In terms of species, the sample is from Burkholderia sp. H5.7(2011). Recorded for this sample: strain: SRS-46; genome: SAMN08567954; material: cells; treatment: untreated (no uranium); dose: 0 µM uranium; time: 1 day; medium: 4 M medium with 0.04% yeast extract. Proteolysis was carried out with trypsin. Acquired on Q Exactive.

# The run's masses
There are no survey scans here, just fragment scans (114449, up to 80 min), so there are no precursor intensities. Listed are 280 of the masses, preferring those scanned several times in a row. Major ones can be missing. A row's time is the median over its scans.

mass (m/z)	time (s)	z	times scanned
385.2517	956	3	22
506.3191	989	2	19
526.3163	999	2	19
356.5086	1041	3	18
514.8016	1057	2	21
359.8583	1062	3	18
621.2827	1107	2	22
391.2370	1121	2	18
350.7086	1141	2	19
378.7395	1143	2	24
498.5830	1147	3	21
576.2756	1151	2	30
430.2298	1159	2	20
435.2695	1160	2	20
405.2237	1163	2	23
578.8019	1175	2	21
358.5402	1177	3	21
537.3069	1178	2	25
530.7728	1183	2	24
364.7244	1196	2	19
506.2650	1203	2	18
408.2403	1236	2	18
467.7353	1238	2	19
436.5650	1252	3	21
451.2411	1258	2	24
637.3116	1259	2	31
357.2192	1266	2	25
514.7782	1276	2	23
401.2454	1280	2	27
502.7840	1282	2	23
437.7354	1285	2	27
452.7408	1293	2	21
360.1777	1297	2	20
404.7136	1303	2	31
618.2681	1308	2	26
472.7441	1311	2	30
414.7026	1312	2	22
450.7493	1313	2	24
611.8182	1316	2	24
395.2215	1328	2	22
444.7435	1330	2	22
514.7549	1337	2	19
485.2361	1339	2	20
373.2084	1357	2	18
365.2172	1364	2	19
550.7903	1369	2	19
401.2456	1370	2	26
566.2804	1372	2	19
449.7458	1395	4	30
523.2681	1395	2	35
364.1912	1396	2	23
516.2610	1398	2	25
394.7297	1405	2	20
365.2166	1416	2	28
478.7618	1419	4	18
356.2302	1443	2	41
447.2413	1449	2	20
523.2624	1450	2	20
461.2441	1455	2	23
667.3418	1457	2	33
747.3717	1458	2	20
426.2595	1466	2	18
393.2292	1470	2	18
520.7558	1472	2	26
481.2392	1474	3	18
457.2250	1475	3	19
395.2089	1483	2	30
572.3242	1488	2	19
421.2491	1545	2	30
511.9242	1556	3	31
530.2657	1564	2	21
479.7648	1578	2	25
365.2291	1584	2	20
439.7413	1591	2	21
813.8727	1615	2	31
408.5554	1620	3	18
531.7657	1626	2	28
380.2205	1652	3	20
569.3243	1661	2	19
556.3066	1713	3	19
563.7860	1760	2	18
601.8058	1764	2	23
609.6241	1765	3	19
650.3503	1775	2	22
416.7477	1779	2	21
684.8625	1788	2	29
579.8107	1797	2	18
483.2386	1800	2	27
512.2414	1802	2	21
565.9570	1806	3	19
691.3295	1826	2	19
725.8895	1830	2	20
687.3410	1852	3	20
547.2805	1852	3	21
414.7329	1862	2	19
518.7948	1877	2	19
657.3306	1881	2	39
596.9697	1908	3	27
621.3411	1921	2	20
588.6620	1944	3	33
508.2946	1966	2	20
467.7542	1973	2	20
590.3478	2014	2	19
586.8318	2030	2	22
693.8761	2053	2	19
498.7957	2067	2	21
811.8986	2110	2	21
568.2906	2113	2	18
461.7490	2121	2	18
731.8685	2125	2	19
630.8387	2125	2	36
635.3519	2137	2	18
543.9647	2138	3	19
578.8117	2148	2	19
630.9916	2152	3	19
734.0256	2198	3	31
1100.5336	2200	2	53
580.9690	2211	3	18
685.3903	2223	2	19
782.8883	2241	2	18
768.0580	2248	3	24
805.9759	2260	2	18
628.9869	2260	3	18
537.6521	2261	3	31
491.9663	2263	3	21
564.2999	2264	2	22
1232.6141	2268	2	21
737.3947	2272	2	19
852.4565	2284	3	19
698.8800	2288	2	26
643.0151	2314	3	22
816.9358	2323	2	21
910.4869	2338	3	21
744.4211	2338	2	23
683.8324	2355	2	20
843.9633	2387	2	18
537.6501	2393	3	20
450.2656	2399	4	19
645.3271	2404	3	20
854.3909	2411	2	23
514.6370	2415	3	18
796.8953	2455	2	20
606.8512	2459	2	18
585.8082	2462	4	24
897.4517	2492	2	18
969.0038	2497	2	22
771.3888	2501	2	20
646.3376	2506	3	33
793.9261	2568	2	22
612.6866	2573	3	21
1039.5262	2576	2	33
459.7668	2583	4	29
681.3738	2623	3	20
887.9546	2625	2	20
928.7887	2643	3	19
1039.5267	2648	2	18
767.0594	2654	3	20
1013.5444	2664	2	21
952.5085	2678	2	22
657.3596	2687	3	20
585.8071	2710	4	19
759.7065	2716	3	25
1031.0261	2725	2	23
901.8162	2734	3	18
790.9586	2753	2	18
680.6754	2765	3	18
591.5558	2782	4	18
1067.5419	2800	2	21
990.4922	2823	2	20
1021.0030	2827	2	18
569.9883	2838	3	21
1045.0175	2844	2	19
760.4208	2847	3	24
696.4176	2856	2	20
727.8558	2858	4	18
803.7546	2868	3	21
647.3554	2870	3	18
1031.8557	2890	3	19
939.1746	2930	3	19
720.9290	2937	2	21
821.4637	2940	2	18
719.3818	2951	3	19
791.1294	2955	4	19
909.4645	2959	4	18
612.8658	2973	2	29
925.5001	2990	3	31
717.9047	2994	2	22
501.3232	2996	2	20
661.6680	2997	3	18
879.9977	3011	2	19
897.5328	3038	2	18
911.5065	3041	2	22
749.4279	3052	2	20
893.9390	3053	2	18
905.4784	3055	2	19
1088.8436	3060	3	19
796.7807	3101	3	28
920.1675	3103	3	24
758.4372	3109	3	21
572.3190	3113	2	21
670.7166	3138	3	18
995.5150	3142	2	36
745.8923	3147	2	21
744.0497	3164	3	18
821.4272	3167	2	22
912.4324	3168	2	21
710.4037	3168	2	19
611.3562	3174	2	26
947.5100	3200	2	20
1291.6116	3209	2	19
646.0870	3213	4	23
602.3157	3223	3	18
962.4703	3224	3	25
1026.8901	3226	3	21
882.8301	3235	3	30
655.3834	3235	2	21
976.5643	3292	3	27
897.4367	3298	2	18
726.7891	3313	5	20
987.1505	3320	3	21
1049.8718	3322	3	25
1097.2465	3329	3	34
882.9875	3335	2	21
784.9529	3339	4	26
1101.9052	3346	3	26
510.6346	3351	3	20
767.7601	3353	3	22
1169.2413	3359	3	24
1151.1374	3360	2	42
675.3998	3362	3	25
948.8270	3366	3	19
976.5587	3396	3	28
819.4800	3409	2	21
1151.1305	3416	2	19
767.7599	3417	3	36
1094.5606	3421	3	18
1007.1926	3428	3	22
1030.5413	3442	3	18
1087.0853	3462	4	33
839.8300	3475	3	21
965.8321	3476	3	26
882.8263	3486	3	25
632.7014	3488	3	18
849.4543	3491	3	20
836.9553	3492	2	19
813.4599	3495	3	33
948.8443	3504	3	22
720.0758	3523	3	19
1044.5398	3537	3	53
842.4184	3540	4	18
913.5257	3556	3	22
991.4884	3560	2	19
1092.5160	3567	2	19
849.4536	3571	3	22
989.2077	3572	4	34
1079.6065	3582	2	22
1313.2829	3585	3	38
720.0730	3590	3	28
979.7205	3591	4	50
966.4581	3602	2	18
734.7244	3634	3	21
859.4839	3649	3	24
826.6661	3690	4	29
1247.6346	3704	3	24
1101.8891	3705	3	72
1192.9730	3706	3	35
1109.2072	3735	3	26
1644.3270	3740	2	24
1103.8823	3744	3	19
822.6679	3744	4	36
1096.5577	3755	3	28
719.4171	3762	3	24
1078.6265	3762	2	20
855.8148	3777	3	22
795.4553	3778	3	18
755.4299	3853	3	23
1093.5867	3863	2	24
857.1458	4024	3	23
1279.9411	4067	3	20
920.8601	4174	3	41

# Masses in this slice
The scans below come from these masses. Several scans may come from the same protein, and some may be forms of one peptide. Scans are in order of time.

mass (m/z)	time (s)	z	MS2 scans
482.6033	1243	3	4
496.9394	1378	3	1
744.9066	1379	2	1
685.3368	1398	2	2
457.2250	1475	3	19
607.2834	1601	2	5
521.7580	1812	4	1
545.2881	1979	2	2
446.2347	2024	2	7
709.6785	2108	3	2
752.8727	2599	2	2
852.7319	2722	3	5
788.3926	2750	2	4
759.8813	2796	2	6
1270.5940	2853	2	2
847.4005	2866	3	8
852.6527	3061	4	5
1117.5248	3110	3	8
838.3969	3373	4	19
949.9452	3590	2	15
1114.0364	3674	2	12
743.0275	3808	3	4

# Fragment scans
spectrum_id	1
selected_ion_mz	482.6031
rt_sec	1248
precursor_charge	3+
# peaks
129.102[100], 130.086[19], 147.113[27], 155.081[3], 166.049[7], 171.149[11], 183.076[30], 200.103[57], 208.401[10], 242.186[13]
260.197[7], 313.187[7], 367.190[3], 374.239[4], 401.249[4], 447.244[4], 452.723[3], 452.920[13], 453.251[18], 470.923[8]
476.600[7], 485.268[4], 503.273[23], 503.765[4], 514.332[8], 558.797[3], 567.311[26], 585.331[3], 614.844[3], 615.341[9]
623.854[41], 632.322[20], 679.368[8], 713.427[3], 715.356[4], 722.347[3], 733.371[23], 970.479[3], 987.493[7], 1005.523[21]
Proposed sequence: AQLKGSKTEENLK (99%)
From: Rubrerythrin (BGV66_16430, A0A108NGF1, Burkholderia ubonensis)
Assignments: y1-H2O+ (129.10), b2+ (200.10), y11++ (623.85), b2-NH3+ (183.08), y1+ (147.11), y10++ (567.31), y6+ (733.37), y9+ (1005.52), y5+ (632.32), y1-NH3+ (130.09), y2-H2O+ (242.19), y11-NH3++ (615.34), y12-NH3++ (679.37), prec-H2O+++ (476.60), y2+ (260.20), b3+ (313.19), internal KGSK (401.25), y3+ (374.24), y4-H2O+ (485.27), y6-H2O+ (715.36), b7+ (713.43), y10-NH3++ (558.80), y11-H2O++ (614.84), b6+ (585.33), y6++ (367.19)

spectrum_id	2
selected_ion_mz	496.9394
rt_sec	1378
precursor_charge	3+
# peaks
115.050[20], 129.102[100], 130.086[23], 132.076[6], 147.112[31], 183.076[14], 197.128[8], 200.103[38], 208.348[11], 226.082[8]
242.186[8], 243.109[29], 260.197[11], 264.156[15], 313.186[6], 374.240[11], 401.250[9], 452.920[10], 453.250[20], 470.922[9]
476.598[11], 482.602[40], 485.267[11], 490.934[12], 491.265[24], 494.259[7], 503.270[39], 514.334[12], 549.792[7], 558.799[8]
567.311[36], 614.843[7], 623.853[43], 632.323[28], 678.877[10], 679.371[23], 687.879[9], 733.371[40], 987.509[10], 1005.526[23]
Compared with scan 1, this peptide measures about 43.01 Da heavier. Shared peaks include that scan's y1+, y2+, y3+, y5+, y6+, y9+, y10++ and y11++. Shifted by that mass: that scan's b2+ to 243.11.
Proposed sequence: (+43.01)-AQLKGSKTEENLK (85%)
From: Rubrerythrin (BGV66_16430, A0A108NGF1, Burkholderia ubonensis)
Assignments: y1-H2O+ (129.10), y11++ (623.85), y6+ (733.37), y9++ (503.27), y10++ (567.31), y1+ (147.11), b2+ (243.11), y5+ (632.32), prec-NH3+++ (491.27), y1-NH3+ (130.09), y9+ (1005.53), y12-NH3++ (679.37), b1+ (115.05), prec-H2O+++ (490.93), y4-H2O+ (485.27), y2+ (260.20), y3+ (374.24), y9-H2O+ (987.51), y12-H2O++ (678.88), internal KGSK (401.25), y12++ (687.88), y2-H2O+ (242.19), y10-NH3++ (558.80), b2-NH3+ (226.08), y11-H2O++ (614.84), y9-H2O++ (494.26)

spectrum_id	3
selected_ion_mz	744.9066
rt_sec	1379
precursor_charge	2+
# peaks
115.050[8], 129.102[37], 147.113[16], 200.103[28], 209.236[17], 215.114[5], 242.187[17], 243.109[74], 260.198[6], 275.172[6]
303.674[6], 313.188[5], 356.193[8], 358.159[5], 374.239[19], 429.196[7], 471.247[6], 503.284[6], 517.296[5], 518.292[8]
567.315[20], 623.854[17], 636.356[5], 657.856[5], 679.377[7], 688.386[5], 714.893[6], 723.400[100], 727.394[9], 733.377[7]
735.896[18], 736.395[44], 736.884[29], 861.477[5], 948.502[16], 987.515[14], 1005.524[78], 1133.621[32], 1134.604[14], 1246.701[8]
Same neutral mass as scan 2, in a different charge state and at about the same time. Recurring here: scan 2's b2+, y1+, y2+, y3+, y6+, y9+, y10++ and y11++.
Proposed sequence: (+43.01)-AQLKGSKTEENLK (90%)
From: Rubrerythrin (BGV66_16430, A0A108NGF1, Burkholderia ubonensis)
Assignments: y9+ (1005.52), b2+ (243.11), prec-NH3++ (736.40), y1-H2O+ (129.10), y10+ (1133.62), y10++ (567.32), y3+ (374.24), prec-H2O++ (735.90), y11++ (623.85), y2-H2O+ (242.19), y1+ (147.11), y8+ (948.50), y9-H2O+ (987.52), b3+ (356.19), b1+ (115.05), y11+ (1246.70), y12-NH3++ (679.38), y6+ (733.38), y2+ (260.20), y4+ (503.28), a2+ (215.11), y7+ (861.48)

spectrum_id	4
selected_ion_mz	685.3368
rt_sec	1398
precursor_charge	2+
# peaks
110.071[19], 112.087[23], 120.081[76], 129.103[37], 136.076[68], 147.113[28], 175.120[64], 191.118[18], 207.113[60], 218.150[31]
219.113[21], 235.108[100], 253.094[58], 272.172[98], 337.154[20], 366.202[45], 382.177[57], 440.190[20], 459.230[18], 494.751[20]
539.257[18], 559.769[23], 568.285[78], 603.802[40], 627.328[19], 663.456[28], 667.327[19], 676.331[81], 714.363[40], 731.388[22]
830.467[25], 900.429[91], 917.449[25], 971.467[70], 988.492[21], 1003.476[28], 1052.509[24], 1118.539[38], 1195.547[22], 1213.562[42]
Proposed sequence: YAFAGESQANRR (99%)
From: Rubrerythrin (BGV66_16430, A0A108NGF1, Burkholderia ubonensis)
Assignments: b2+ (235.11), y8-NH3+ (900.43), prec-H2O++ (676.33), y10++ (568.29), immonium F (120.08), y9-NH3+ (971.47), immonium Y (136.08), y1+ (175.12), a2+ (207.11), b3+ (382.18), y6++ (366.20), y6-NH3+ (714.36), y11++ (603.80), y10-NH3+ (1118.54), y8+ (917.45), immonium R-NH3 (112.09), y10-NH3++ (559.77), b11+ (1195.55), y6+ (731.39), internal AF (219.11), y9+ (988.49), y9++ (494.75), y5-NH3+ (627.33), y8++ (459.23), internal AF-CO (191.12)
Likely interfering peptide: SGGTHVNISGAAVAK, charge 2, m/z 684.87; its peaks: y1+ (147.11), y2+ (218.15), b5+ (440.19), b6+ (539.26), y9+ (830.47), b12+ (1052.51)

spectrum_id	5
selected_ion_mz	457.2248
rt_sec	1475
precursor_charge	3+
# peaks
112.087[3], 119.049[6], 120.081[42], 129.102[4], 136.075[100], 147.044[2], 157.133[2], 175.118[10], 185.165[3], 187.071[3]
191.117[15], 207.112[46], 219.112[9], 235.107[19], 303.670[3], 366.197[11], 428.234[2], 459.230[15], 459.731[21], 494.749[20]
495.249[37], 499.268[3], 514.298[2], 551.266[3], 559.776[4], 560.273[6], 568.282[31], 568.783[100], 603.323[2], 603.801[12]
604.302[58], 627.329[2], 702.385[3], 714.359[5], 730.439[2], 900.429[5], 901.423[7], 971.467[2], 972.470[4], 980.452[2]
The same neutral mass as scan 4, at another charge. Recurring here: that scan's b2+, y1+, y6++, y8++, y9++, y10++ and y11++.
Proposed sequence: YAFAGESQANRR (99%)
From: Rubrerythrin (BGV66_16430, A0A108NGF1, Burkholderia ubonensis)
Assignments: immonium Y (136.08), a2+ (207.11), immonium F (120.08), y10++ (568.28), y9++ (494.75), b2+ (235.11), internal AF-CO (191.12), y8++ (459.23), y11++ (603.80), y6++ (366.20), y1+ (175.12), internal AF (219.11), y6-NH3+ (714.36), y8-NH3+ (900.43), y4-NH3+ (499.27), immonium R-NH3 (112.09), internal GE (187.07), y3-NH3+ (428.23), y9-NH3+ (971.47), y5-NH3+ (627.33)

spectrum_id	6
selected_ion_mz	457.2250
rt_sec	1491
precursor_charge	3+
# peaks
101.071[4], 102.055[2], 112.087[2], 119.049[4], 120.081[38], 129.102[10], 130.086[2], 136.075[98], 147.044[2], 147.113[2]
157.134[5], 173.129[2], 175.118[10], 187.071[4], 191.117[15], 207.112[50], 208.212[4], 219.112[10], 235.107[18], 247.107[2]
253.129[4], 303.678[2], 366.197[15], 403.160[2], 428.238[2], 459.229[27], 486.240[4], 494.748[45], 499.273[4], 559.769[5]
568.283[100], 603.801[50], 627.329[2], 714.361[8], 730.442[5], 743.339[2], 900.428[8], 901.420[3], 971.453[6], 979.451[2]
Same precursor as scan 5 and at about the same time. Recurring here: scan 5's b2+, y1+, y6++, y8++, y9++, y10++ and y11++.
Proposed sequence: YAFAGESQANRR (99%)
From: Rubrerythrin (BGV66_16430, A0A108NGF1, Burkholderia ubonensis)
Assignments: y10++ (568.28), immonium Y (136.08), a2+ (207.11), y11++ (603.80), y9++ (494.75), immonium F (120.08), y8++ (459.23), b2+ (235.11), internal AF-CO (191.12), y6++ (366.20), internal AF (219.11), y1+ (175.12), y8-NH3+ (900.43), y6-NH3+ (714.36), y9-NH3+ (971.45), y10-NH3++ (559.77), y4-NH3+ (499.27), immonium Q (101.07), internal GE (187.07), y5-NH3+ (627.33), immonium R-NH3 (112.09), immonium E (102.06), y3-NH3+ (428.24)

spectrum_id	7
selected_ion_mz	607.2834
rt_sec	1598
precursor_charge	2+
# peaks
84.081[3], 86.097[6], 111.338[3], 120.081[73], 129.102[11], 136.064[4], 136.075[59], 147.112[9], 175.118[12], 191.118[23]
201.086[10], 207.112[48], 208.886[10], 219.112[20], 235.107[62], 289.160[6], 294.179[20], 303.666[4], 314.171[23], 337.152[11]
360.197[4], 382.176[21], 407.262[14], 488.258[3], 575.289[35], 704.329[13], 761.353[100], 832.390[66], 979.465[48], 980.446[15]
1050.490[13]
Relative to scan 4, the neutral mass is about 156.11 Da lighter. Shared peaks include scan 4's b2+, b3+ and y1+. Moved by the same mass: that scan's y6+ to 575.29 (y5+ here), y8+ to 761.35 (y7+ here), y9+ to 832.39 (y8+ here).
Proposed sequence: YAFAGESQANR (99%)
From: Rubrerythrin (BGV66_16430, A0A108NGF1, Burkholderia ubonensis)
Assignments: y7+ (761.35), immonium F (120.08), y8+ (832.39), b2+ (235.11), immonium Y (136.08), y9+ (979.47), a2+ (207.11), y5+ (575.29), internal AF-CO (191.12), b3+ (382.18), internal AF (219.11), y6+ (704.33), y10+ (1050.49), y1+ (175.12), y2+ (289.16), y3+ (360.20), y4+ (488.26)

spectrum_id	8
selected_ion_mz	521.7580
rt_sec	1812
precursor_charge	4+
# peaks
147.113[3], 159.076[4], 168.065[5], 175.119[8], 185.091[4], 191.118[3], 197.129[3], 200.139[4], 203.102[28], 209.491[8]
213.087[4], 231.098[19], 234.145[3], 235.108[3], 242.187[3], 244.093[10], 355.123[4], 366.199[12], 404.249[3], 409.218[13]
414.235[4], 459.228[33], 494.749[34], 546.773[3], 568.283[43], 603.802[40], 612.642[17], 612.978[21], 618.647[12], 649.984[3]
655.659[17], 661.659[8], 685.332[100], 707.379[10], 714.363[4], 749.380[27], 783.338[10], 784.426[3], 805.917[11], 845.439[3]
Against scan 4, this peptide measures about 714.34 Da heavier. Shared peaks include scan 4's y1+, y6++, y8++, y9++, y10++ and y11++.
Proposed sequence: TEENLKYAFAGESQANRR (99%)
From: Rubrerythrin (BGV66_16430, A0A108NGF1, Burkholderia ubonensis)
Assignments: y12++ (685.33), y10++ (568.28), y11++ (603.80), y9++ (494.75), y8++ (459.23), a2+ (203.10), y13++ (749.38), b2+ (231.10), y6++ (366.20), y16+++ (618.65), y14++ (805.92), internal EN (244.09), y1+ (175.12), y17+++ (661.66), y6-NH3+ (714.36), b2-H2O+ (213.09), internal LK (242.19), internal YA (235.11)

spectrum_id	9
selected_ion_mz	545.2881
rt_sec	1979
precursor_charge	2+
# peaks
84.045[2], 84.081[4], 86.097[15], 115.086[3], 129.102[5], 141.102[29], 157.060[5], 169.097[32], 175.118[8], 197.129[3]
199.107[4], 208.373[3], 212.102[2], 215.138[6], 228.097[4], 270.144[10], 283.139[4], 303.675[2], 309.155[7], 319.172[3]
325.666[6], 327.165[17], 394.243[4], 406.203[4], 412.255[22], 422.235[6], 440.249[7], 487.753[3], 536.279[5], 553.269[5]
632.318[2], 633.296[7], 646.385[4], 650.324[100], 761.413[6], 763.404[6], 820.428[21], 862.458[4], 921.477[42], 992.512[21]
Proposed sequence: PATGLPFGSSR (99%)
From: Rubrerythrin (BGV66_16430, A0A108NGF1, Burkholderia ubonensis)
Assignments: y6+ (650.32), y9+ (921.48), b2+ (169.10), a2+ (141.10), a5+ (412.26), y10+ (992.51), y8+ (820.43), b4+ (327.17), immonium L/I (86.10), b3+ (270.14), y1+ (175.12), b5+ (440.25), y6-NH3+ (633.30), b4-H2O+ (309.16), y7+ (763.40), b5-H2O+ (422.24), y6++ (325.67), prec-H2O++ (536.28), y5+ (553.27), y4+ (406.20), y10-H2O++ (487.75), y6-H2O+ (632.32)

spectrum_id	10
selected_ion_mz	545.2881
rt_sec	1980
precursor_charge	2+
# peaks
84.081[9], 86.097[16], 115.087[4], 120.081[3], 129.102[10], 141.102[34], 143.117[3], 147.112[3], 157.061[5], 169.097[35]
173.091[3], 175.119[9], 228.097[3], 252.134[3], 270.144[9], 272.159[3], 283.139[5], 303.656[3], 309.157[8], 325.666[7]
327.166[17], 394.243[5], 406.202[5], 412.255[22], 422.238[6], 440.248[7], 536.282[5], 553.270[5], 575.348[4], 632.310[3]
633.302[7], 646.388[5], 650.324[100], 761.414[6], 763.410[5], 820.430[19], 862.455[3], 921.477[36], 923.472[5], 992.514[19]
Same precursor as scan 9 and at about the same time. Recurring here: scan 9's y4+, y5+, y6+, y6++, y7+, y8+, y9+ and y10+.
Proposed sequence: PATGLPFGSSR (99%)
From: Rubrerythrin (BGV66_16430, A0A108NGF1, Burkholderia ubonensis)
Assignments: y6+ (650.32), y9+ (921.48), b2+ (169.10), a2+ (141.10), a5+ (412.26), y8+ (820.43), y10+ (992.51), b4+ (327.17), immonium L/I (86.10), y1+ (175.12), b3+ (270.14), b4-H2O+ (309.16), y6-NH3+ (633.30), b5+ (440.25), y6++ (325.67), b5-H2O+ (422.24), y7+ (763.41), prec-H2O++ (536.28), y5+ (553.27), y4+ (406.20), y6-H2O+ (632.31), internal AT (173.09), immonium F (120.08), b3-H2O+ (252.13), internal TGL (272.16)

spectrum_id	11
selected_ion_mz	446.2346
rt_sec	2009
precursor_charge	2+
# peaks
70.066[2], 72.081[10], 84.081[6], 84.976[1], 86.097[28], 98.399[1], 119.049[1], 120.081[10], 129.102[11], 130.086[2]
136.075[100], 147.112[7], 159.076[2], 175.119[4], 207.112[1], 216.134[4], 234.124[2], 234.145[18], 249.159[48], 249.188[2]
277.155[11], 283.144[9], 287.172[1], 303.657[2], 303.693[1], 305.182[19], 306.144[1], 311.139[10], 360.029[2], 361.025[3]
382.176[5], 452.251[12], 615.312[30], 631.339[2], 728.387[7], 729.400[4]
Proposed sequence: YLYFASK (99%)
From: Rubrerythrin (BGV66_16430, A0A108NGF1, Burkholderia ubonensis)
Assignments: immonium Y (136.08), a2+ (249.16), y5+ (615.31), immonium L/I (86.10), y3+ (305.18), y2+ (234.15), y4+ (452.25), b2+ (277.16), y1-H2O+ (129.10), internal YF (311.14), immonium F (120.08), internal YF-CO (283.14), y1+ (147.11), y6+ (728.39), immonium K-NH3 (84.08), internal YFA (382.18), y2-H2O+ (216.13), internal AS (159.08), y1-NH3+ (130.09), y3-H2O+ (287.17), internal FAS (306.14)

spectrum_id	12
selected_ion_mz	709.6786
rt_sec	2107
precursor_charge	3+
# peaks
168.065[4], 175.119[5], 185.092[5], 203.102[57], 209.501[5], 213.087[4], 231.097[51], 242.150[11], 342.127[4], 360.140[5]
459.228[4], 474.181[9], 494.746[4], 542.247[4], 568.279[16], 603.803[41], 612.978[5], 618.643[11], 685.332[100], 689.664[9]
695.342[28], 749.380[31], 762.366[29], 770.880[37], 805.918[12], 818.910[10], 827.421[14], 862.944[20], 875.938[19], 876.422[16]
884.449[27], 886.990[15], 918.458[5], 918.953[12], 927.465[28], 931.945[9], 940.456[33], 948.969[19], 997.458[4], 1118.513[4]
Compared with scan 8, this peptide measures about 43.01 Da heavier. Shared peaks include scan 8's b2+, y1+, y8++, y9++, y10++, y11++ and y12++. Moved by the same mass, divided by the ion's charge: scan 8's y13++ to 770.88, y14++ to 827.42.
Proposed sequence: TEENLK(+43.01)YAFAGESQANRR (90%)
From: Rubrerythrin (BGV66_16430, A0A108NGF1, Burkholderia ubonensis)
Assignments: y12++ (685.33), a2+ (203.10), b2+ (231.10), y11++ (603.80), y13++ (770.88), y16-NH3++ (940.46), y13-NH3++ (762.37), y15++ (884.45), y16++ (948.97), y15-NH3++ (875.94), y10++ (568.28), y14++ (827.42), y14-NH3++ (818.91), b4+ (474.18), y1+ (175.12), b3+ (360.14), b3-H2O+ (342.13), y8++ (459.23), b2-H2O+ (213.09), y10-NH3+ (1118.51), y9++ (494.75)

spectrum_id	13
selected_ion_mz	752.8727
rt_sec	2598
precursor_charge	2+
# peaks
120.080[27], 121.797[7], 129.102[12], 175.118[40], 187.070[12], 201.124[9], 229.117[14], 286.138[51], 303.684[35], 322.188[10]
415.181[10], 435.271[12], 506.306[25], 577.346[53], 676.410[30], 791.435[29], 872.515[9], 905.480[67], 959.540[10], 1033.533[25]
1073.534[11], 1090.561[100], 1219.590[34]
Proposed sequence: ADVEGQNDVAALFR (99%)
From: a variant or close relative of Rubrerythrin (BGV66_16430, A0A108NGF1, Burkholderia ubonensis)
Assignments: y10+ (1090.56), y8+ (905.48), y5+ (577.35), b3+ (286.14), y1+ (175.12), y11+ (1219.59), y6+ (676.41), y7+ (791.44), immonium F (120.08), y4+ (506.31), y9+ (1033.53), internal VE (229.12), y3+ (435.27), b2+ (187.07), y10-NH3+ (1073.53), y2+ (322.19), b4+ (415.18), internal VE-CO (201.12)

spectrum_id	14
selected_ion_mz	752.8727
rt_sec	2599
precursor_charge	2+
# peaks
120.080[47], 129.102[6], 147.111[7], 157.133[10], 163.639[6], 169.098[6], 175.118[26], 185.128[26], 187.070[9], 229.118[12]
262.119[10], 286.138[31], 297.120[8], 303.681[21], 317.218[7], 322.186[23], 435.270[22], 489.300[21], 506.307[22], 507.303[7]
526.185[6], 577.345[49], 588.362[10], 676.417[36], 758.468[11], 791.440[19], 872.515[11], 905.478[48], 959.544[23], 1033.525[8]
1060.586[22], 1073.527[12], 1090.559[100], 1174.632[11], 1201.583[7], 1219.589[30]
Same precursor as scan 13 and at about the same time. The peaks in common include scan 13's y3+, y4+, y5+, y6+, y7+, y8+, y10+ and y11+.
Proposed sequence: ADVEGQNDVAALFR (99%)
From: a variant or close relative of Rubrerythrin (BGV66_16430, A0A108NGF1, Burkholderia ubonensis)
Assignments: y10+ (1090.56), y5+ (577.35), y8+ (905.48), immonium F (120.08), y6+ (676.42), b3+ (286.14), y11+ (1219.59), y1+ (175.12), internal AL (185.13), y2+ (322.19), y4+ (506.31), y3+ (435.27), y7+ (791.44), internal VE (229.12), y10-NH3+ (1073.53), internal AL-CO (157.13), b2+ (187.07), y11-H2O+ (1201.58)

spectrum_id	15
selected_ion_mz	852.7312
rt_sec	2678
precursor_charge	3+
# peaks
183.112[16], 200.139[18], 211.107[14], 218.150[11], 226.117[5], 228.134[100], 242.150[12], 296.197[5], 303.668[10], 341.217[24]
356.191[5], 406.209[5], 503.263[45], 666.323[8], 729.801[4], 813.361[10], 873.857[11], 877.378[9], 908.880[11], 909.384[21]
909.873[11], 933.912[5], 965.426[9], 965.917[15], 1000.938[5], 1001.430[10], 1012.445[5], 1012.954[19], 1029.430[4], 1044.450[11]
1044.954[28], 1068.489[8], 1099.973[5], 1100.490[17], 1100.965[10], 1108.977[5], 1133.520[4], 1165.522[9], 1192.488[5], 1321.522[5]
Proposed sequence: LNLQSAIAGETHEYTDM(+15.99)YPGMAK (99%)
From: Rubrerythrin (BGV66_16430, A0A108NGF1, Burkholderia ubonensis)
Assignments: b2+ (228.13), y5+ (503.26), b3+ (341.22), y16++ M+1 (909.38), a2+ (200.14), b2-NH3+ (211.11), internal LQ (242.15), y2+ (218.15), y19++ (1044.45), y16++ (908.88), y7+ (813.36), y17++ (965.43), y6+ (666.32), y20-NH3++ (1099.97), y11+ (1321.52), y10+ (1192.49), internal NLQ (356.19), y4+ (406.21), y18++ (1000.94), y9+ (1029.43), y12++ (729.80)

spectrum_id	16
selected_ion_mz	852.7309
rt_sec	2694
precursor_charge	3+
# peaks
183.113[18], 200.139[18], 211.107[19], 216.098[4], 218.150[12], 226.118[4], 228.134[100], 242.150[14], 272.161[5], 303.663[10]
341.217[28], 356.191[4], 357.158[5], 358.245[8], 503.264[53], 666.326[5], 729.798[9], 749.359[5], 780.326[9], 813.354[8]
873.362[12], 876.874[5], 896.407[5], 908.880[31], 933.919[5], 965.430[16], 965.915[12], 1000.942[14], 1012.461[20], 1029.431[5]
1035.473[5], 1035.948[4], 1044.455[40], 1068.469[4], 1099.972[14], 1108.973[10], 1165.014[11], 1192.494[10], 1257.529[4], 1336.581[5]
Same precursor as scan 15 and at about the same time. The peaks in common include scan 15's y7+, y9+, y10+, y12++, y16++, y17++, y18++ and y19++.
Proposed sequence: LNLQSAIAGETHEYTDM(+15.99)YPGMAK (99%)
From: Rubrerythrin (BGV66_16430, A0A108NGF1, Burkholderia ubonensis)
Assignments: b2+ (228.13), y5+ (503.26), y19++ (1044.46), y16++ (908.88), b3+ (341.22), y19-CH4SO++ (1012.46), b2-NH3+ (211.11), a2+ (200.14), y17++ (965.43), y20-NH3++ (1099.97), internal LQ (242.15), y18++ (1000.94), y15++ (873.36), y2+ (218.15), y21++ (1165.01), y10+ (1192.49), y12++ (729.80), y13++ (780.33), y7+ (813.35), y16-CH4SO++ (876.87), y6+ (666.33), internal PGMA (357.16), internal SAI (272.16), y9+ (1029.43), y7-CH4SO+ (749.36), internal NLQ (356.19), internal QS (216.10), y19-NH3++ (1035.95)

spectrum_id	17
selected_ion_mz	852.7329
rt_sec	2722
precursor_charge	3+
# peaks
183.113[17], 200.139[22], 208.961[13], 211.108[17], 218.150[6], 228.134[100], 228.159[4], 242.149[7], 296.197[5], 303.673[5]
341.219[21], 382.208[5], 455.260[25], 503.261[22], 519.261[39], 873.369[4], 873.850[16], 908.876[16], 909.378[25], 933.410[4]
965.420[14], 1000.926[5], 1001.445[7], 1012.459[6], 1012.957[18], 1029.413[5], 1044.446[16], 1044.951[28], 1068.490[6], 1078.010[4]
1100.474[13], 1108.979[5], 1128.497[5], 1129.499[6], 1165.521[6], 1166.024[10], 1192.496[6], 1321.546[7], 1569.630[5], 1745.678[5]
The same precursor as scan 15. A modification may sit on another residue here, which would move the fragments between the two sites. Recurring here: scan 15's b3+, y2+, y10+, y11+, y16++, y17++, y18++ and y19++.
Proposed sequence: LNLQSAIAGETHEYTDMYPGM(+15.99)AK (65%) or LNLQSAIAGETHEYTDM(+15.99)YPGMAK (30%)
Localization is not certain.
From: Rubrerythrin (BGV66_16430, A0A108NGF1, Burkholderia ubonensis)
Assignments, taking the likeliest candidate: b2+ (228.13), y5+ (519.26), y19++ M+1 (1044.95), y5-CH4SO+ (455.26), y16++ M+1 (909.38), a2+ (200.14), b3+ (341.22), b2-NH3+ (211.11), y16++ (908.88), y19++ (1044.45), y17++ (965.42), internal LQ (242.15), y11+ (1321.55), y19-CH4SO++ (1012.46), y10-CH4SO+ M+1 (1129.50), y10+ (1192.50), y2+ (218.15), y10-CH4SO+ (1128.50), y18++ (1000.93), y15++ (873.37)

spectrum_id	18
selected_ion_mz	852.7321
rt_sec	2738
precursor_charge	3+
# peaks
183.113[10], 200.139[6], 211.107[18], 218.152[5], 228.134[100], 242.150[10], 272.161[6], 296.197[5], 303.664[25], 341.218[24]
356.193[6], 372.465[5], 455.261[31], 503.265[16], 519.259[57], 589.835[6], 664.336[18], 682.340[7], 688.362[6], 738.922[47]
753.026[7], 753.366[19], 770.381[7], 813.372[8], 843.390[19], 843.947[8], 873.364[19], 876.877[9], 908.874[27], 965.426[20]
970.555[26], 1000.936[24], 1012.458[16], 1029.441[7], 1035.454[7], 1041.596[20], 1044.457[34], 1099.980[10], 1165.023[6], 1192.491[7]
Same precursor as scan 15. A modification may sit on another residue here, which would move the fragments between the two sites. Recurring here: that scan's y2+, y7+, y9+, y10+, y16++, y17++, y18++ and y19++.
Proposed sequence: LNLQSAIAGETHEYTDMYPGM(+15.99)AK (70%) or LNLQSAIAGETHEYTDM(+15.99)YPGMAK (25%)
Localization is not certain.
From: Rubrerythrin (BGV66_16430, A0A108NGF1, Burkholderia ubonensis)
Assignments, taking the likeliest candidate: b2+ (228.13), y5+ (519.26), y19++ (1044.46), y5-CH4SO+ (455.26), y16++ (908.87), b3+ (341.22), y18++ (1000.94), y17++ (965.43), y15++ (873.36), b2-NH3+ (211.11), y19-CH4SO++ (1012.46), internal LQ (242.15), y20-NH3++ (1099.98), y16-CH4SO++ (876.88), y7+ (813.37), y9+ (1029.44), y10+ (1192.49), y19-H2O++ (1035.45), y21++ (1165.02), a2+ (200.14), internal SAI (272.16), internal NLQ (356.19), y2+ (218.15)

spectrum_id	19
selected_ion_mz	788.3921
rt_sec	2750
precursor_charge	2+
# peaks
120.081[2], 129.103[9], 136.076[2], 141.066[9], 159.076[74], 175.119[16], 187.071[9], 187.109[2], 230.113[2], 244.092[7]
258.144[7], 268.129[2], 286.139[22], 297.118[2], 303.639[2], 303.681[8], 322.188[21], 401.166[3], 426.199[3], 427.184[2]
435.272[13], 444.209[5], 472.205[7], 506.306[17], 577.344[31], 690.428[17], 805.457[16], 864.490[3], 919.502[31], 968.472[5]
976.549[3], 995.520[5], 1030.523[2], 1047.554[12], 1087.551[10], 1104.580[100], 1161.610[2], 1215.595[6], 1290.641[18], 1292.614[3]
Proposed sequence: no peptide assigned

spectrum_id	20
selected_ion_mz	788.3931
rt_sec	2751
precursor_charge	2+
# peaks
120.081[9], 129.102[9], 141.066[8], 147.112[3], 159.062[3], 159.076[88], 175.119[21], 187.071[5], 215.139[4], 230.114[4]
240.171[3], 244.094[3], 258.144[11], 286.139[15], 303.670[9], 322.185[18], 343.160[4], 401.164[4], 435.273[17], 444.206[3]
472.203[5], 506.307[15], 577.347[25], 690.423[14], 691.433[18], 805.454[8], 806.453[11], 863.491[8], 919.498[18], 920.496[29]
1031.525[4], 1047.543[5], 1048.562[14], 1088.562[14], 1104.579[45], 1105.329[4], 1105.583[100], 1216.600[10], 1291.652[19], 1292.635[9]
Proposed sequence: ADVE(+57.02)GQNDIAALFR (50%) or ADVE(+57.02)GQNDLAALFR (20%)
These differ only by I and L, which have the same mass.
From: Rubrerythrin (BGV66_16430, A0A108NGF1, Burkholderia ubonensis), if the peptide is right
Assignments, taking the likeliest candidate: a2+ (159.08), y10+ (1104.58), y5+ (577.35), y1+ (175.12), y2+ (322.19), y8+ (919.50), y3+ (435.27), b3+ (286.14), y4+ (506.31), y6+ (690.42), a3+ (258.14), immonium F (120.08), y7+ (805.45), b2+ (187.07), b4+ (472.20), internal DVE(+57.02) (401.16), internal VE(+57.02)G (343.16), a4+ (444.21), internal E(+57.02)G (244.09)

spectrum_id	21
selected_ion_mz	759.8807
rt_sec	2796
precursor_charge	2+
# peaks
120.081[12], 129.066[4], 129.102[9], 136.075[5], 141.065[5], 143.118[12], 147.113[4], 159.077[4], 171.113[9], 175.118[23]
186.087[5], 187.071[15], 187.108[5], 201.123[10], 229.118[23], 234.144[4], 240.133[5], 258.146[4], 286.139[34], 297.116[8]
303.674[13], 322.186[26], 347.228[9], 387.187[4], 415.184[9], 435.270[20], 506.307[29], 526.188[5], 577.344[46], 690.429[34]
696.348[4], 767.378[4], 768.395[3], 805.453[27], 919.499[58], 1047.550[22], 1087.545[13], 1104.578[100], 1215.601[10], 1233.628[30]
Proposed sequence: ADVEGQNDIAALFR (80%) or ADVEGQNDLAALFR (15%)
These differ only by I and L, which have the same mass.
From: Rubrerythrin (BGV66_16430, A0A108NGF1, Burkholderia ubonensis)
Assignments, taking the likeliest candidate: y10+ (1104.58), y8+ (919.50), y5+ (577.34), y6+ (690.43), b3+ (286.14), y11+ (1233.63), y4+ (506.31), y7+ (805.45), y2+ (322.19), internal VE (229.12), y1+ (175.12), y9+ (1047.55), y3+ (435.27), b2+ (187.07), y10-NH3+ (1087.55), immonium F (120.08), y11-H2O+ (1215.60), internal VE-CO (201.12), b4+ (415.18), internal GQ (186.09), a2+ (159.08), a3+ (258.15), a4+ (387.19)

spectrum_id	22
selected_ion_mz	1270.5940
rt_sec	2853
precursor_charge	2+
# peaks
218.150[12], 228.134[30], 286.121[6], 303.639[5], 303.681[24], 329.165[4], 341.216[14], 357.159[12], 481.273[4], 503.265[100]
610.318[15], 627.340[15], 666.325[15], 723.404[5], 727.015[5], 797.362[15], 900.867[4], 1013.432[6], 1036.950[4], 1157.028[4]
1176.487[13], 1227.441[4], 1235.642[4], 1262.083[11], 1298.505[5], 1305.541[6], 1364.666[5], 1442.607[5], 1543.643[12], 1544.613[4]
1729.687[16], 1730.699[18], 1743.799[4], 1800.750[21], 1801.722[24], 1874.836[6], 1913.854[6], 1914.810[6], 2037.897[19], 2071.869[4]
Compared with scan 16, the neutral mass is about 16.00 Da lighter. The peaks in common include scan 16's b2+, b3+, y2+, y5+ and y6+. Moved by the same mass, divided by the ion's charge: scan 16's y7+ to 797.36, y9+ to 1013.43, y10+ to 1176.49, y16++ to 900.87, y21++ to 1157.03.
Proposed sequence: LNLQSAIAGETHEYTDMYPGMAK (99%)
From: Rubrerythrin (BGV66_16430, A0A108NGF1, Burkholderia ubonensis)
Assignments: y5+ (503.27), b2+ (228.13), y16+ (1800.75), b18+ (2037.90), y15+ M+1 (1730.70), y15+ (1729.69), y6+ (666.33), b6-NH3+ (610.32), y7+ (797.36), b6+ (627.34), b3+ (341.22), y10+ (1176.49), y13+ (1543.64), y2+ (218.15), prec-NH3++ (1262.08), y17+ (1913.85), y9+ (1013.43), b17+ (1874.84), y11+ (1305.54), internal PGM (286.12), b13+ (1364.67), b7-NH3+ (723.40), y12+ (1442.61), b16+ (1743.80), y19+ (2071.87), y21++ (1157.03), b12+ (1235.64), y16++ (900.87)

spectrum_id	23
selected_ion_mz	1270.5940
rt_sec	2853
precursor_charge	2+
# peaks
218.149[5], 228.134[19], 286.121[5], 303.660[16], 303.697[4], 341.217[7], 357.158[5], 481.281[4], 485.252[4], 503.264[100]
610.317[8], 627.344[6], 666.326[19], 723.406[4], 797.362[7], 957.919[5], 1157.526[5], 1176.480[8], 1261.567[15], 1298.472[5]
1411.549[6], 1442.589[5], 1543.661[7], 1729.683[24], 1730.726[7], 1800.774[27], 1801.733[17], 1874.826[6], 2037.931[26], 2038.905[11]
Same precursor as scan 22 and at about the same time. The peaks in common include scan 22's b18+, y2+, y5+, y6+, y7+, y12+, y13+ and y16+.
Proposed sequence: LNLQSAIAGETHEYTDMYPGMAK (90%)
From: Rubrerythrin (BGV66_16430, A0A108NGF1, Burkholderia ubonensis)
Assignments: y5+ (503.26), y16+ (1800.77), b18+ (2037.93), b2+ (228.13), y6+ (666.33), prec-H2O++ (1261.57), b6-NH3+ (610.32), y7+ (797.36), y13+ (1543.66), b3+ (341.22), b17+ (1874.83), b6+ (627.34), y2+ (218.15), y12+ (1442.59), internal PGMA (357.16), internal PGM (286.12), b7-NH3+ (723.41)

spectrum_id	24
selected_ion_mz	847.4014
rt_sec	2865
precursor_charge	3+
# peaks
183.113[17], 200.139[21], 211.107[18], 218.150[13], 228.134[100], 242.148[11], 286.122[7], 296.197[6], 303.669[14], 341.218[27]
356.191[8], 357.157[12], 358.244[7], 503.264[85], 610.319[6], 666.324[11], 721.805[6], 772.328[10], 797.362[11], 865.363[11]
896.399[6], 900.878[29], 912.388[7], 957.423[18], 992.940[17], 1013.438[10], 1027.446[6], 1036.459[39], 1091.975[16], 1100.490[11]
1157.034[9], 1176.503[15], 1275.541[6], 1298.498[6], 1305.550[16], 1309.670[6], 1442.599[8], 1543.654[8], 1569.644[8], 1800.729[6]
Same neutral mass as scan 22, at another charge and at about the same time. Shared peaks include scan 22's y9+, y10+, y11+, y12+, y13+, y16+, y16++ and y21++.
Proposed sequence: LNLQSAIAGETHEYTDMYPGMAK (99%)
From: Rubrerythrin (BGV66_16430, A0A108NGF1, Burkholderia ubonensis)
Assignments: b2+ (228.13), y5+ (503.26), y19++ (1036.46), y16++ (900.88), b3+ (341.22), a2+ (200.14), y17++ (957.42), b2-NH3+ (211.11), y18++ (992.94), y20-NH3++ (1091.98), y11+ (1305.55), y10+ (1176.50), y2+ (218.15), internal PGMA (357.16), y7+ (797.36), internal LQ (242.15), y15++ (865.36), y20++ (1100.49), y6+ (666.32), y13++ (772.33), y9+ (1013.44), y21++ (1157.03), internal NLQ (356.19), y13+ (1543.65), y12+ (1442.60), internal PGM (286.12), y8+ (912.39), y12++ (721.81), y16+ (1800.73), y19-H2O++ (1027.45), b6-NH3+ (610.32)

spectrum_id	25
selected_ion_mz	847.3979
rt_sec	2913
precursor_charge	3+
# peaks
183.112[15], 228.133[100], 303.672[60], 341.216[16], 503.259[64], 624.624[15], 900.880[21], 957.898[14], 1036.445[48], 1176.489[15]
The same neutral mass as scan 22, at another charge. The peaks in common include that scan's b2+, b3+, y5+, y10+ and y16++.
Proposed sequence: LNLQSAIAGETHEYTDMYPGMAK (90%)
From: Rubrerythrin (BGV66_16430, A0A108NGF1, Burkholderia ubonensis)
Assignments: b2+ (228.13), y5+ (503.26), y19++ (1036.45), y16++ (900.88), b3+ (341.22), y10+ (1176.49)

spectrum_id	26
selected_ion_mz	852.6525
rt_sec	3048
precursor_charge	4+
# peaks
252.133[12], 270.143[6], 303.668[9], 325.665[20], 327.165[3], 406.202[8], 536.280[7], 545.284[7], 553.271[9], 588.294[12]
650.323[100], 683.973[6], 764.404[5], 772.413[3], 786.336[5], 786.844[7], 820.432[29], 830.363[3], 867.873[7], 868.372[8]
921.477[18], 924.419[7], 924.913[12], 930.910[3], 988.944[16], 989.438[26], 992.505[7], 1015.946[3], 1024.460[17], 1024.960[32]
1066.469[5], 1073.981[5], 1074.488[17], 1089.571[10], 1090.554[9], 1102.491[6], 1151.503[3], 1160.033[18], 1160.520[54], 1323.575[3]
Proposed sequence: unassigned

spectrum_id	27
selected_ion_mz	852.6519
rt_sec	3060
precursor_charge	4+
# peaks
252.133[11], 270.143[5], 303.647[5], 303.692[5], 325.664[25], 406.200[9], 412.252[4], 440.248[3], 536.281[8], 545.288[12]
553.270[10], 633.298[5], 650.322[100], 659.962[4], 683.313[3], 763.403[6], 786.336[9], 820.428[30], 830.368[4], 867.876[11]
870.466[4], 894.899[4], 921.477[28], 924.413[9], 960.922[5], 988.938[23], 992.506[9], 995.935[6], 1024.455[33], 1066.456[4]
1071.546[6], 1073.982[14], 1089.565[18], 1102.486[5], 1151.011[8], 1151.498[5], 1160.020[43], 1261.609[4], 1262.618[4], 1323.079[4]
Proposed sequence: STAEGETGHAH(+57.02)GHLEYLEAVGDPATGLPFGSSR (10%) or STAEGETGHAHGH(+57.02)LEYLEAVGDPATGLPFGSSR (10%) or STAEGETGH(+57.02)AHGHLEYLEAVGDPATGLPFGSSR (10%)
Localization is not certain.
From: Rubrerythrin (BGV66_16430, A0A108NGF1, Burkholderia ubonensis), if the peptide is right
Assignments, taking the likeliest candidate: y6+ (650.32), b22++ (1160.02), b19++ (1024.46), y8+ (820.43), y9+ (921.48), y6++ (325.66), b18++ (988.94), y11+ (1089.57), b20++ (1073.98), y11++ (545.29), internal PAT-H2O (252.13), b16++ (867.88), y5+ (553.27), y10+ (992.51), b15++ (786.34), b17++ (924.41), y4+ (406.20), y11-H2O++ (536.28), b22-H2O++ (1151.01), y7+ (763.40), y11-H2O+ (1071.55), internal PAT (270.14), y6-NH3+ (633.30), b21++ (1102.49), b26++ (1323.08), y13+ M+1 (1262.62), y13+ (1261.61), b19+++ (683.31), internal PATGL (440.25)

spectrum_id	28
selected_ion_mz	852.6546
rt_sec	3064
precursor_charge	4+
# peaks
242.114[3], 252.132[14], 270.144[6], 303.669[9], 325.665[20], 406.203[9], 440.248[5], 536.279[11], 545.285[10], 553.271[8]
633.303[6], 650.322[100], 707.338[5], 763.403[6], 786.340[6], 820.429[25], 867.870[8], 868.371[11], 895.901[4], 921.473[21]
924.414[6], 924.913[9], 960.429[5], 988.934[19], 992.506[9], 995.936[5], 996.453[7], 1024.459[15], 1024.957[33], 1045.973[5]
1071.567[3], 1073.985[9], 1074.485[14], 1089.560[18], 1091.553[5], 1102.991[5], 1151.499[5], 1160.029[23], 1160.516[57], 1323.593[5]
Proposed sequence: STAEGETGHAHGH(+57.02)LEYLEAVGDPATGLPFGSSR (10%) or STAEGETGHAH(+57.02)GHLEYLEAVGDPATGLPFGSSR (10%) or STAEGETGH(+57.02)AHGHLEYLEAVGDPATGLPFGSSR (10%)
Localization is not certain.
From: Rubrerythrin (BGV66_16430, A0A108NGF1, Burkholderia ubonensis), if the peptide is right
Assignments, taking the likeliest candidate: y6+ (650.32), b19++ M+1 (1024.96), y8+ (820.43), y9+ (921.47), y6++ (325.67), b18++ (988.93), y11+ (1089.56), b19++ (1024.46), b20++ M+1 (1074.49), internal PAT-H2O (252.13), y11-H2O++ (536.28), b16++ M+1 (868.37), y11++ (545.29), b20++ (1073.99), y10+ (992.51), b17++ M+1 (924.91), y4+ (406.20), y5+ (553.27), b16++ (867.87), y7+ (763.40), internal PAT (270.14), y6-NH3+ (633.30), b15++ (786.34), b17++ (924.41), internal PATGL (440.25), b3-H2O+ (242.11)

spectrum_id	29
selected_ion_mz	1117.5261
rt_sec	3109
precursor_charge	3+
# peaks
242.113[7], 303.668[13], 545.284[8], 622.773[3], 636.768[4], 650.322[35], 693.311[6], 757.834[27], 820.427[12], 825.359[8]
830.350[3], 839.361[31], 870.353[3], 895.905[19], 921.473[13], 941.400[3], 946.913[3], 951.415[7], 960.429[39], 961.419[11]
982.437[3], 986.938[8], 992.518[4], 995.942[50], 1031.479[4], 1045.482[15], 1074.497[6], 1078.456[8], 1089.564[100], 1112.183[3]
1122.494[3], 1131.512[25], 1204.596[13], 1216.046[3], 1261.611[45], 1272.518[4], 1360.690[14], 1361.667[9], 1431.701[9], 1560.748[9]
Compared with scan 9, this peptide measures about 2260.99 Da heavier. The peaks in common include scan 9's y6+, y8+, y9+ and y10+.
Proposed sequence: STAEGETGHAHGHLEYLEAVGDPATGLPFGSSR (99%)
From: Rubrerythrin (BGV66_16430, A0A108NGF1, Burkholderia ubonensis)
Assignments: y11+ (1089.56), b19++ (995.94), y13+ (1261.61), b18++ (960.43), y6+ (650.32), b16++ (839.36), b15++ (757.83), b22++ (1131.51), b17++ (895.91), b20++ (1045.48), y14+ (1360.69), y12+ (1204.60), y9+ (921.47), y8+ (820.43), y16+ (1560.75), y15+ (1431.70), b19-H2O++ (986.94), b11+ (1078.46), y11++ (545.28), b18-H2O++ (951.42), b3-H2O+ (242.11), b14++ (693.31), b13++ (636.77), b13+ (1272.52), y10+ (992.52), b9+ (870.35), b10+ (941.40), b22-H2O++ (1122.49), b16-H2O++ (830.35)

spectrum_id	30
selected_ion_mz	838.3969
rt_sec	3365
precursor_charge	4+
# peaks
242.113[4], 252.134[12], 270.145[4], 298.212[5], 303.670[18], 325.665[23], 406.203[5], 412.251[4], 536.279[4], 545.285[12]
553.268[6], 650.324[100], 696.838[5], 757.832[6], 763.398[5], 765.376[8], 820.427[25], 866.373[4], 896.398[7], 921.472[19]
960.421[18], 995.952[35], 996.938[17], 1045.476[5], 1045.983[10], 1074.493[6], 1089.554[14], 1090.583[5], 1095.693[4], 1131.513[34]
The same neutral mass as scan 29, in a different charge state, but 4 min later. Recurring here: scan 29's b19++, b20++, b22++, y6+, y8+, y9+, y11+ and y11++.
Proposed sequence: STAEGETGHAHGHLEYLEAVGDPATGLPFGSSR (90%)
From: Rubrerythrin (BGV66_16430, A0A108NGF1, Burkholderia ubonensis)
Assignments: y6+ (650.32), b19++ (995.95), b22++ (1131.51), y8+ (820.43), y6++ (325.67), y9+ (921.47), b18++ (960.42), y11+ (1089.55), y11++ (545.29), internal PAT-H2O (252.13), b20++ M+1 (1045.98), y5+ (553.27), b15++ (757.83), b20++ (1045.48), y4+ (406.20), y7+ (763.40), b3-H2O+ (242.11), y11-H2O++ (536.28), internal PAT (270.15)

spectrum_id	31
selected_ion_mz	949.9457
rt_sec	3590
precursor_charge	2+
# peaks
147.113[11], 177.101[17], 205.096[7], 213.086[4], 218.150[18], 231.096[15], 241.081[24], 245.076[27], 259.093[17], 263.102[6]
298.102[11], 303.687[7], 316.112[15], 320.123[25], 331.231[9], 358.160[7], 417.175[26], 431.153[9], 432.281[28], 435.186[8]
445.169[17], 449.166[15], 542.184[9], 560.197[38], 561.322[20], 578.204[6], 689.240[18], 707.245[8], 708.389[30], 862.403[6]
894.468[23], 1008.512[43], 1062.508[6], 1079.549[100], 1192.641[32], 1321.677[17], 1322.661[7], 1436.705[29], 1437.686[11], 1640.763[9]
Proposed sequence: EEGFDEIANWFETLAK (99%)
From: Rubrerythrin (BGV66_16430, A0A108NGF1, Burkholderia ubonensis)
Assignments: y9+ (1079.55), y8+ (1008.51), b5-H2O+ (560.20), y10+ (1192.64), y6+ (708.39), y12+ (1436.71), y4+ (432.28), internal DE (245.08), internal GFD (320.12), b2-H2O+ (241.08), y7+ (894.47), y5+ (561.32), b6-H2O+ (689.24), y2+ (218.15), b4-H2O+ (445.17), y11+ (1321.68), b2+ (259.09), internal GF-CO (177.10), internal EGFD (449.17), a2+ (231.10), b3+ (316.11), b3-H2O+ (298.10), y1+ (147.11), y3+ (331.23), b6+ (707.25), internal DEI (358.16), internal GF (205.10), internal FD (263.10), b5+ (578.20)

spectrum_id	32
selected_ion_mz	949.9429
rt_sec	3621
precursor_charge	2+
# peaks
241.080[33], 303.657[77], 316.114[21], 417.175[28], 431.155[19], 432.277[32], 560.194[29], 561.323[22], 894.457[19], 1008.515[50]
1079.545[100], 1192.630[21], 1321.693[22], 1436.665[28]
The same precursor as scan 31. Recurring here: that scan's b3+, y4+, y5+, y7+, y8+, y9+, y10+ and y11+.
Proposed sequence: EEGFDEIANWFETLAK (99%)
From: Rubrerythrin (BGV66_16430, A0A108NGF1, Burkholderia ubonensis)
Assignments: y9+ (1079.55), y8+ (1008.52), b2-H2O+ (241.08), y4+ (432.28), b5-H2O+ (560.19), y5+ (561.32), y11+ (1321.69), y10+ (1192.63), b3+ (316.11), y7+ (894.46)

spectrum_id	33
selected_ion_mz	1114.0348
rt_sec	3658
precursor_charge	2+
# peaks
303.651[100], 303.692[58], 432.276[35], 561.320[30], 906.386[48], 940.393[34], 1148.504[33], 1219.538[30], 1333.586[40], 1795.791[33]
Compared with scan 31, this peptide measures about 328.18 Da heavier. Shared peaks include that scan's y4+ and y5+. Shifted by that mass: scan 31's b5+ to 906.39 (b8+ here).
Proposed sequence: TAREEGFDEIANWFETLAK (90%)
From: Rubrerythrin (BGV66_16430, A0A108NGF1, Burkholderia ubonensis)
Assignments: b8+ (906.39), b12+ (1333.59), y4+ (432.28), b16-NH3++ (940.39), b10+ (1148.50), b15+ (1795.79), b11+ (1219.54), y5+ (561.32)

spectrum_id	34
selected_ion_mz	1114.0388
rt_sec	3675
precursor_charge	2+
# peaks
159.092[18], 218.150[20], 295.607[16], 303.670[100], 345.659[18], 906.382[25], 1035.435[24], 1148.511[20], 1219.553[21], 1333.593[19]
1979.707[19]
Same precursor as scan 33 and at about the same time. Recurring here: scan 33's b8+, b10+, b11+ and b12+.
Proposed sequence: TAREEGFDEIANWFETLAK (90%)
From: Rubrerythrin (BGV66_16430, A0A108NGF1, Burkholderia ubonensis)
Assignments: b8+ (906.38), b9+ (1035.44), b11+ (1219.55), y2+ (218.15), b10+ (1148.51), b12+ (1333.59), immonium W (159.09)

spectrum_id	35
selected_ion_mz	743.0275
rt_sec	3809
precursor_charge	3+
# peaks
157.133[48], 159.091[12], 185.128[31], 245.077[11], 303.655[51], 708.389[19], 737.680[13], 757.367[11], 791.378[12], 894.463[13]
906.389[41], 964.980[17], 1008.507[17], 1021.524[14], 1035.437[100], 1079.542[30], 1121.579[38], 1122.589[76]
Relative to scan 31, the neutral mass is about 328.18 Da heavier. Recurring here: scan 31's y6+, y7+, y8+ and y9+. Moved by the same mass: scan 31's b5+ to 906.39 (b8+ here), b6+ to 1035.44 (b9+ here).
Proposed sequence: TAREEGFDEIANWFETLAK (90%)
From: Rubrerythrin (BGV66_16430, A0A108NGF1, Burkholderia ubonensis)
Assignments: b9+ (1035.44), internal IA-CO (157.13), b8+ (906.39), internal IA (185.13), y9+ (1079.54), y6+ (708.39), y8+ (1008.51), y7+ (894.46), b7+ (791.38), immonium W (159.09), internal DE (245.08)

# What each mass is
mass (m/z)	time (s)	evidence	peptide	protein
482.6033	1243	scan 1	AQLKGSKTEENLK	Rubrerythrin (A0A108NGF1)
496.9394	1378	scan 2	(+43.01)-AQLKGSKTEENLK	Rubrerythrin (A0A108NGF1)
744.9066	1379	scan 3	(+43.01)-AQLKGSKTEENLK	Rubrerythrin (A0A108NGF1)
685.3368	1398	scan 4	YAFAGESQANRR	Rubrerythrin (A0A108NGF1)
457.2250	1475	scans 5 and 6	YAFAGESQANRR	Rubrerythrin (A0A108NGF1)
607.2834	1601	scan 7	YAFAGESQANR	Rubrerythrin (A0A108NGF1)
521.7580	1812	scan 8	TEENLKYAFAGESQANRR	Rubrerythrin (A0A108NGF1)
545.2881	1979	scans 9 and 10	PATGLPFGSSR	Rubrerythrin (A0A108NGF1)
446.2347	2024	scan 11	YLYFASK	Rubrerythrin (A0A108NGF1)
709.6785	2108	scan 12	TEENLK(+43.01)YAFAGESQANRR	Rubrerythrin (A0A108NGF1)
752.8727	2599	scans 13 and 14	ADVEGQNDVAALFR	a variant or close relative of Rubrerythrin (A0A108NGF1)
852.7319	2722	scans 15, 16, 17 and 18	LNLQSAIAGETHEYTDM(+15.99)YPGMAK	Rubrerythrin (A0A108NGF1)
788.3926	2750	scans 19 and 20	ADVE(+57.02)GQNDIAALFR (only a guess)	Rubrerythrin (A0A108NGF1), if the peptide is right
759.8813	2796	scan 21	ADVEGQNDIAALFR (I or L uncertain)	Rubrerythrin (A0A108NGF1)
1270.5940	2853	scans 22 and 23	LNLQSAIAGETHEYTDMYPGMAK	Rubrerythrin (A0A108NGF1)
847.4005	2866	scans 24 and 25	LNLQSAIAGETHEYTDMYPGMAK	Rubrerythrin (A0A108NGF1)
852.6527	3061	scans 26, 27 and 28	STAEGETGHAHGH(+57.02)LEYLEAVGDPATGLPFGSSR (only a guess)	Rubrerythrin (A0A108NGF1), if the peptide is right
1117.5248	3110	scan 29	STAEGETGHAHGHLEYLEAVGDPATGLPFGSSR	Rubrerythrin (A0A108NGF1)
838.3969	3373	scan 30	STAEGETGHAHGHLEYLEAVGDPATGLPFGSSR	Rubrerythrin (A0A108NGF1)
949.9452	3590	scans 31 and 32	EEGFDEIANWFETLAK	Rubrerythrin (A0A108NGF1)
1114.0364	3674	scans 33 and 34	TAREEGFDEIANWFETLAK	Rubrerythrin (A0A108NGF1)
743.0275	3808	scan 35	TAREEGFDEIANWFETLAK	Rubrerythrin (A0A108NGF1)

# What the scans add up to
- Scans 1, 2, 3, 4, 5, 6, 7, 8, 9, 10, 11, 12, 13, 14, 15, 16, 17, 18, 21, 22, 23, 24, 25, 29, 30, 31, 32, 33, 34 and 35: 12 peptides of Rubrerythrin (BGV66_16430, A0A108NGF1, Burkholderia ubonensis) or of its close relatives. Scans 20, 27 and 28 may belong here too.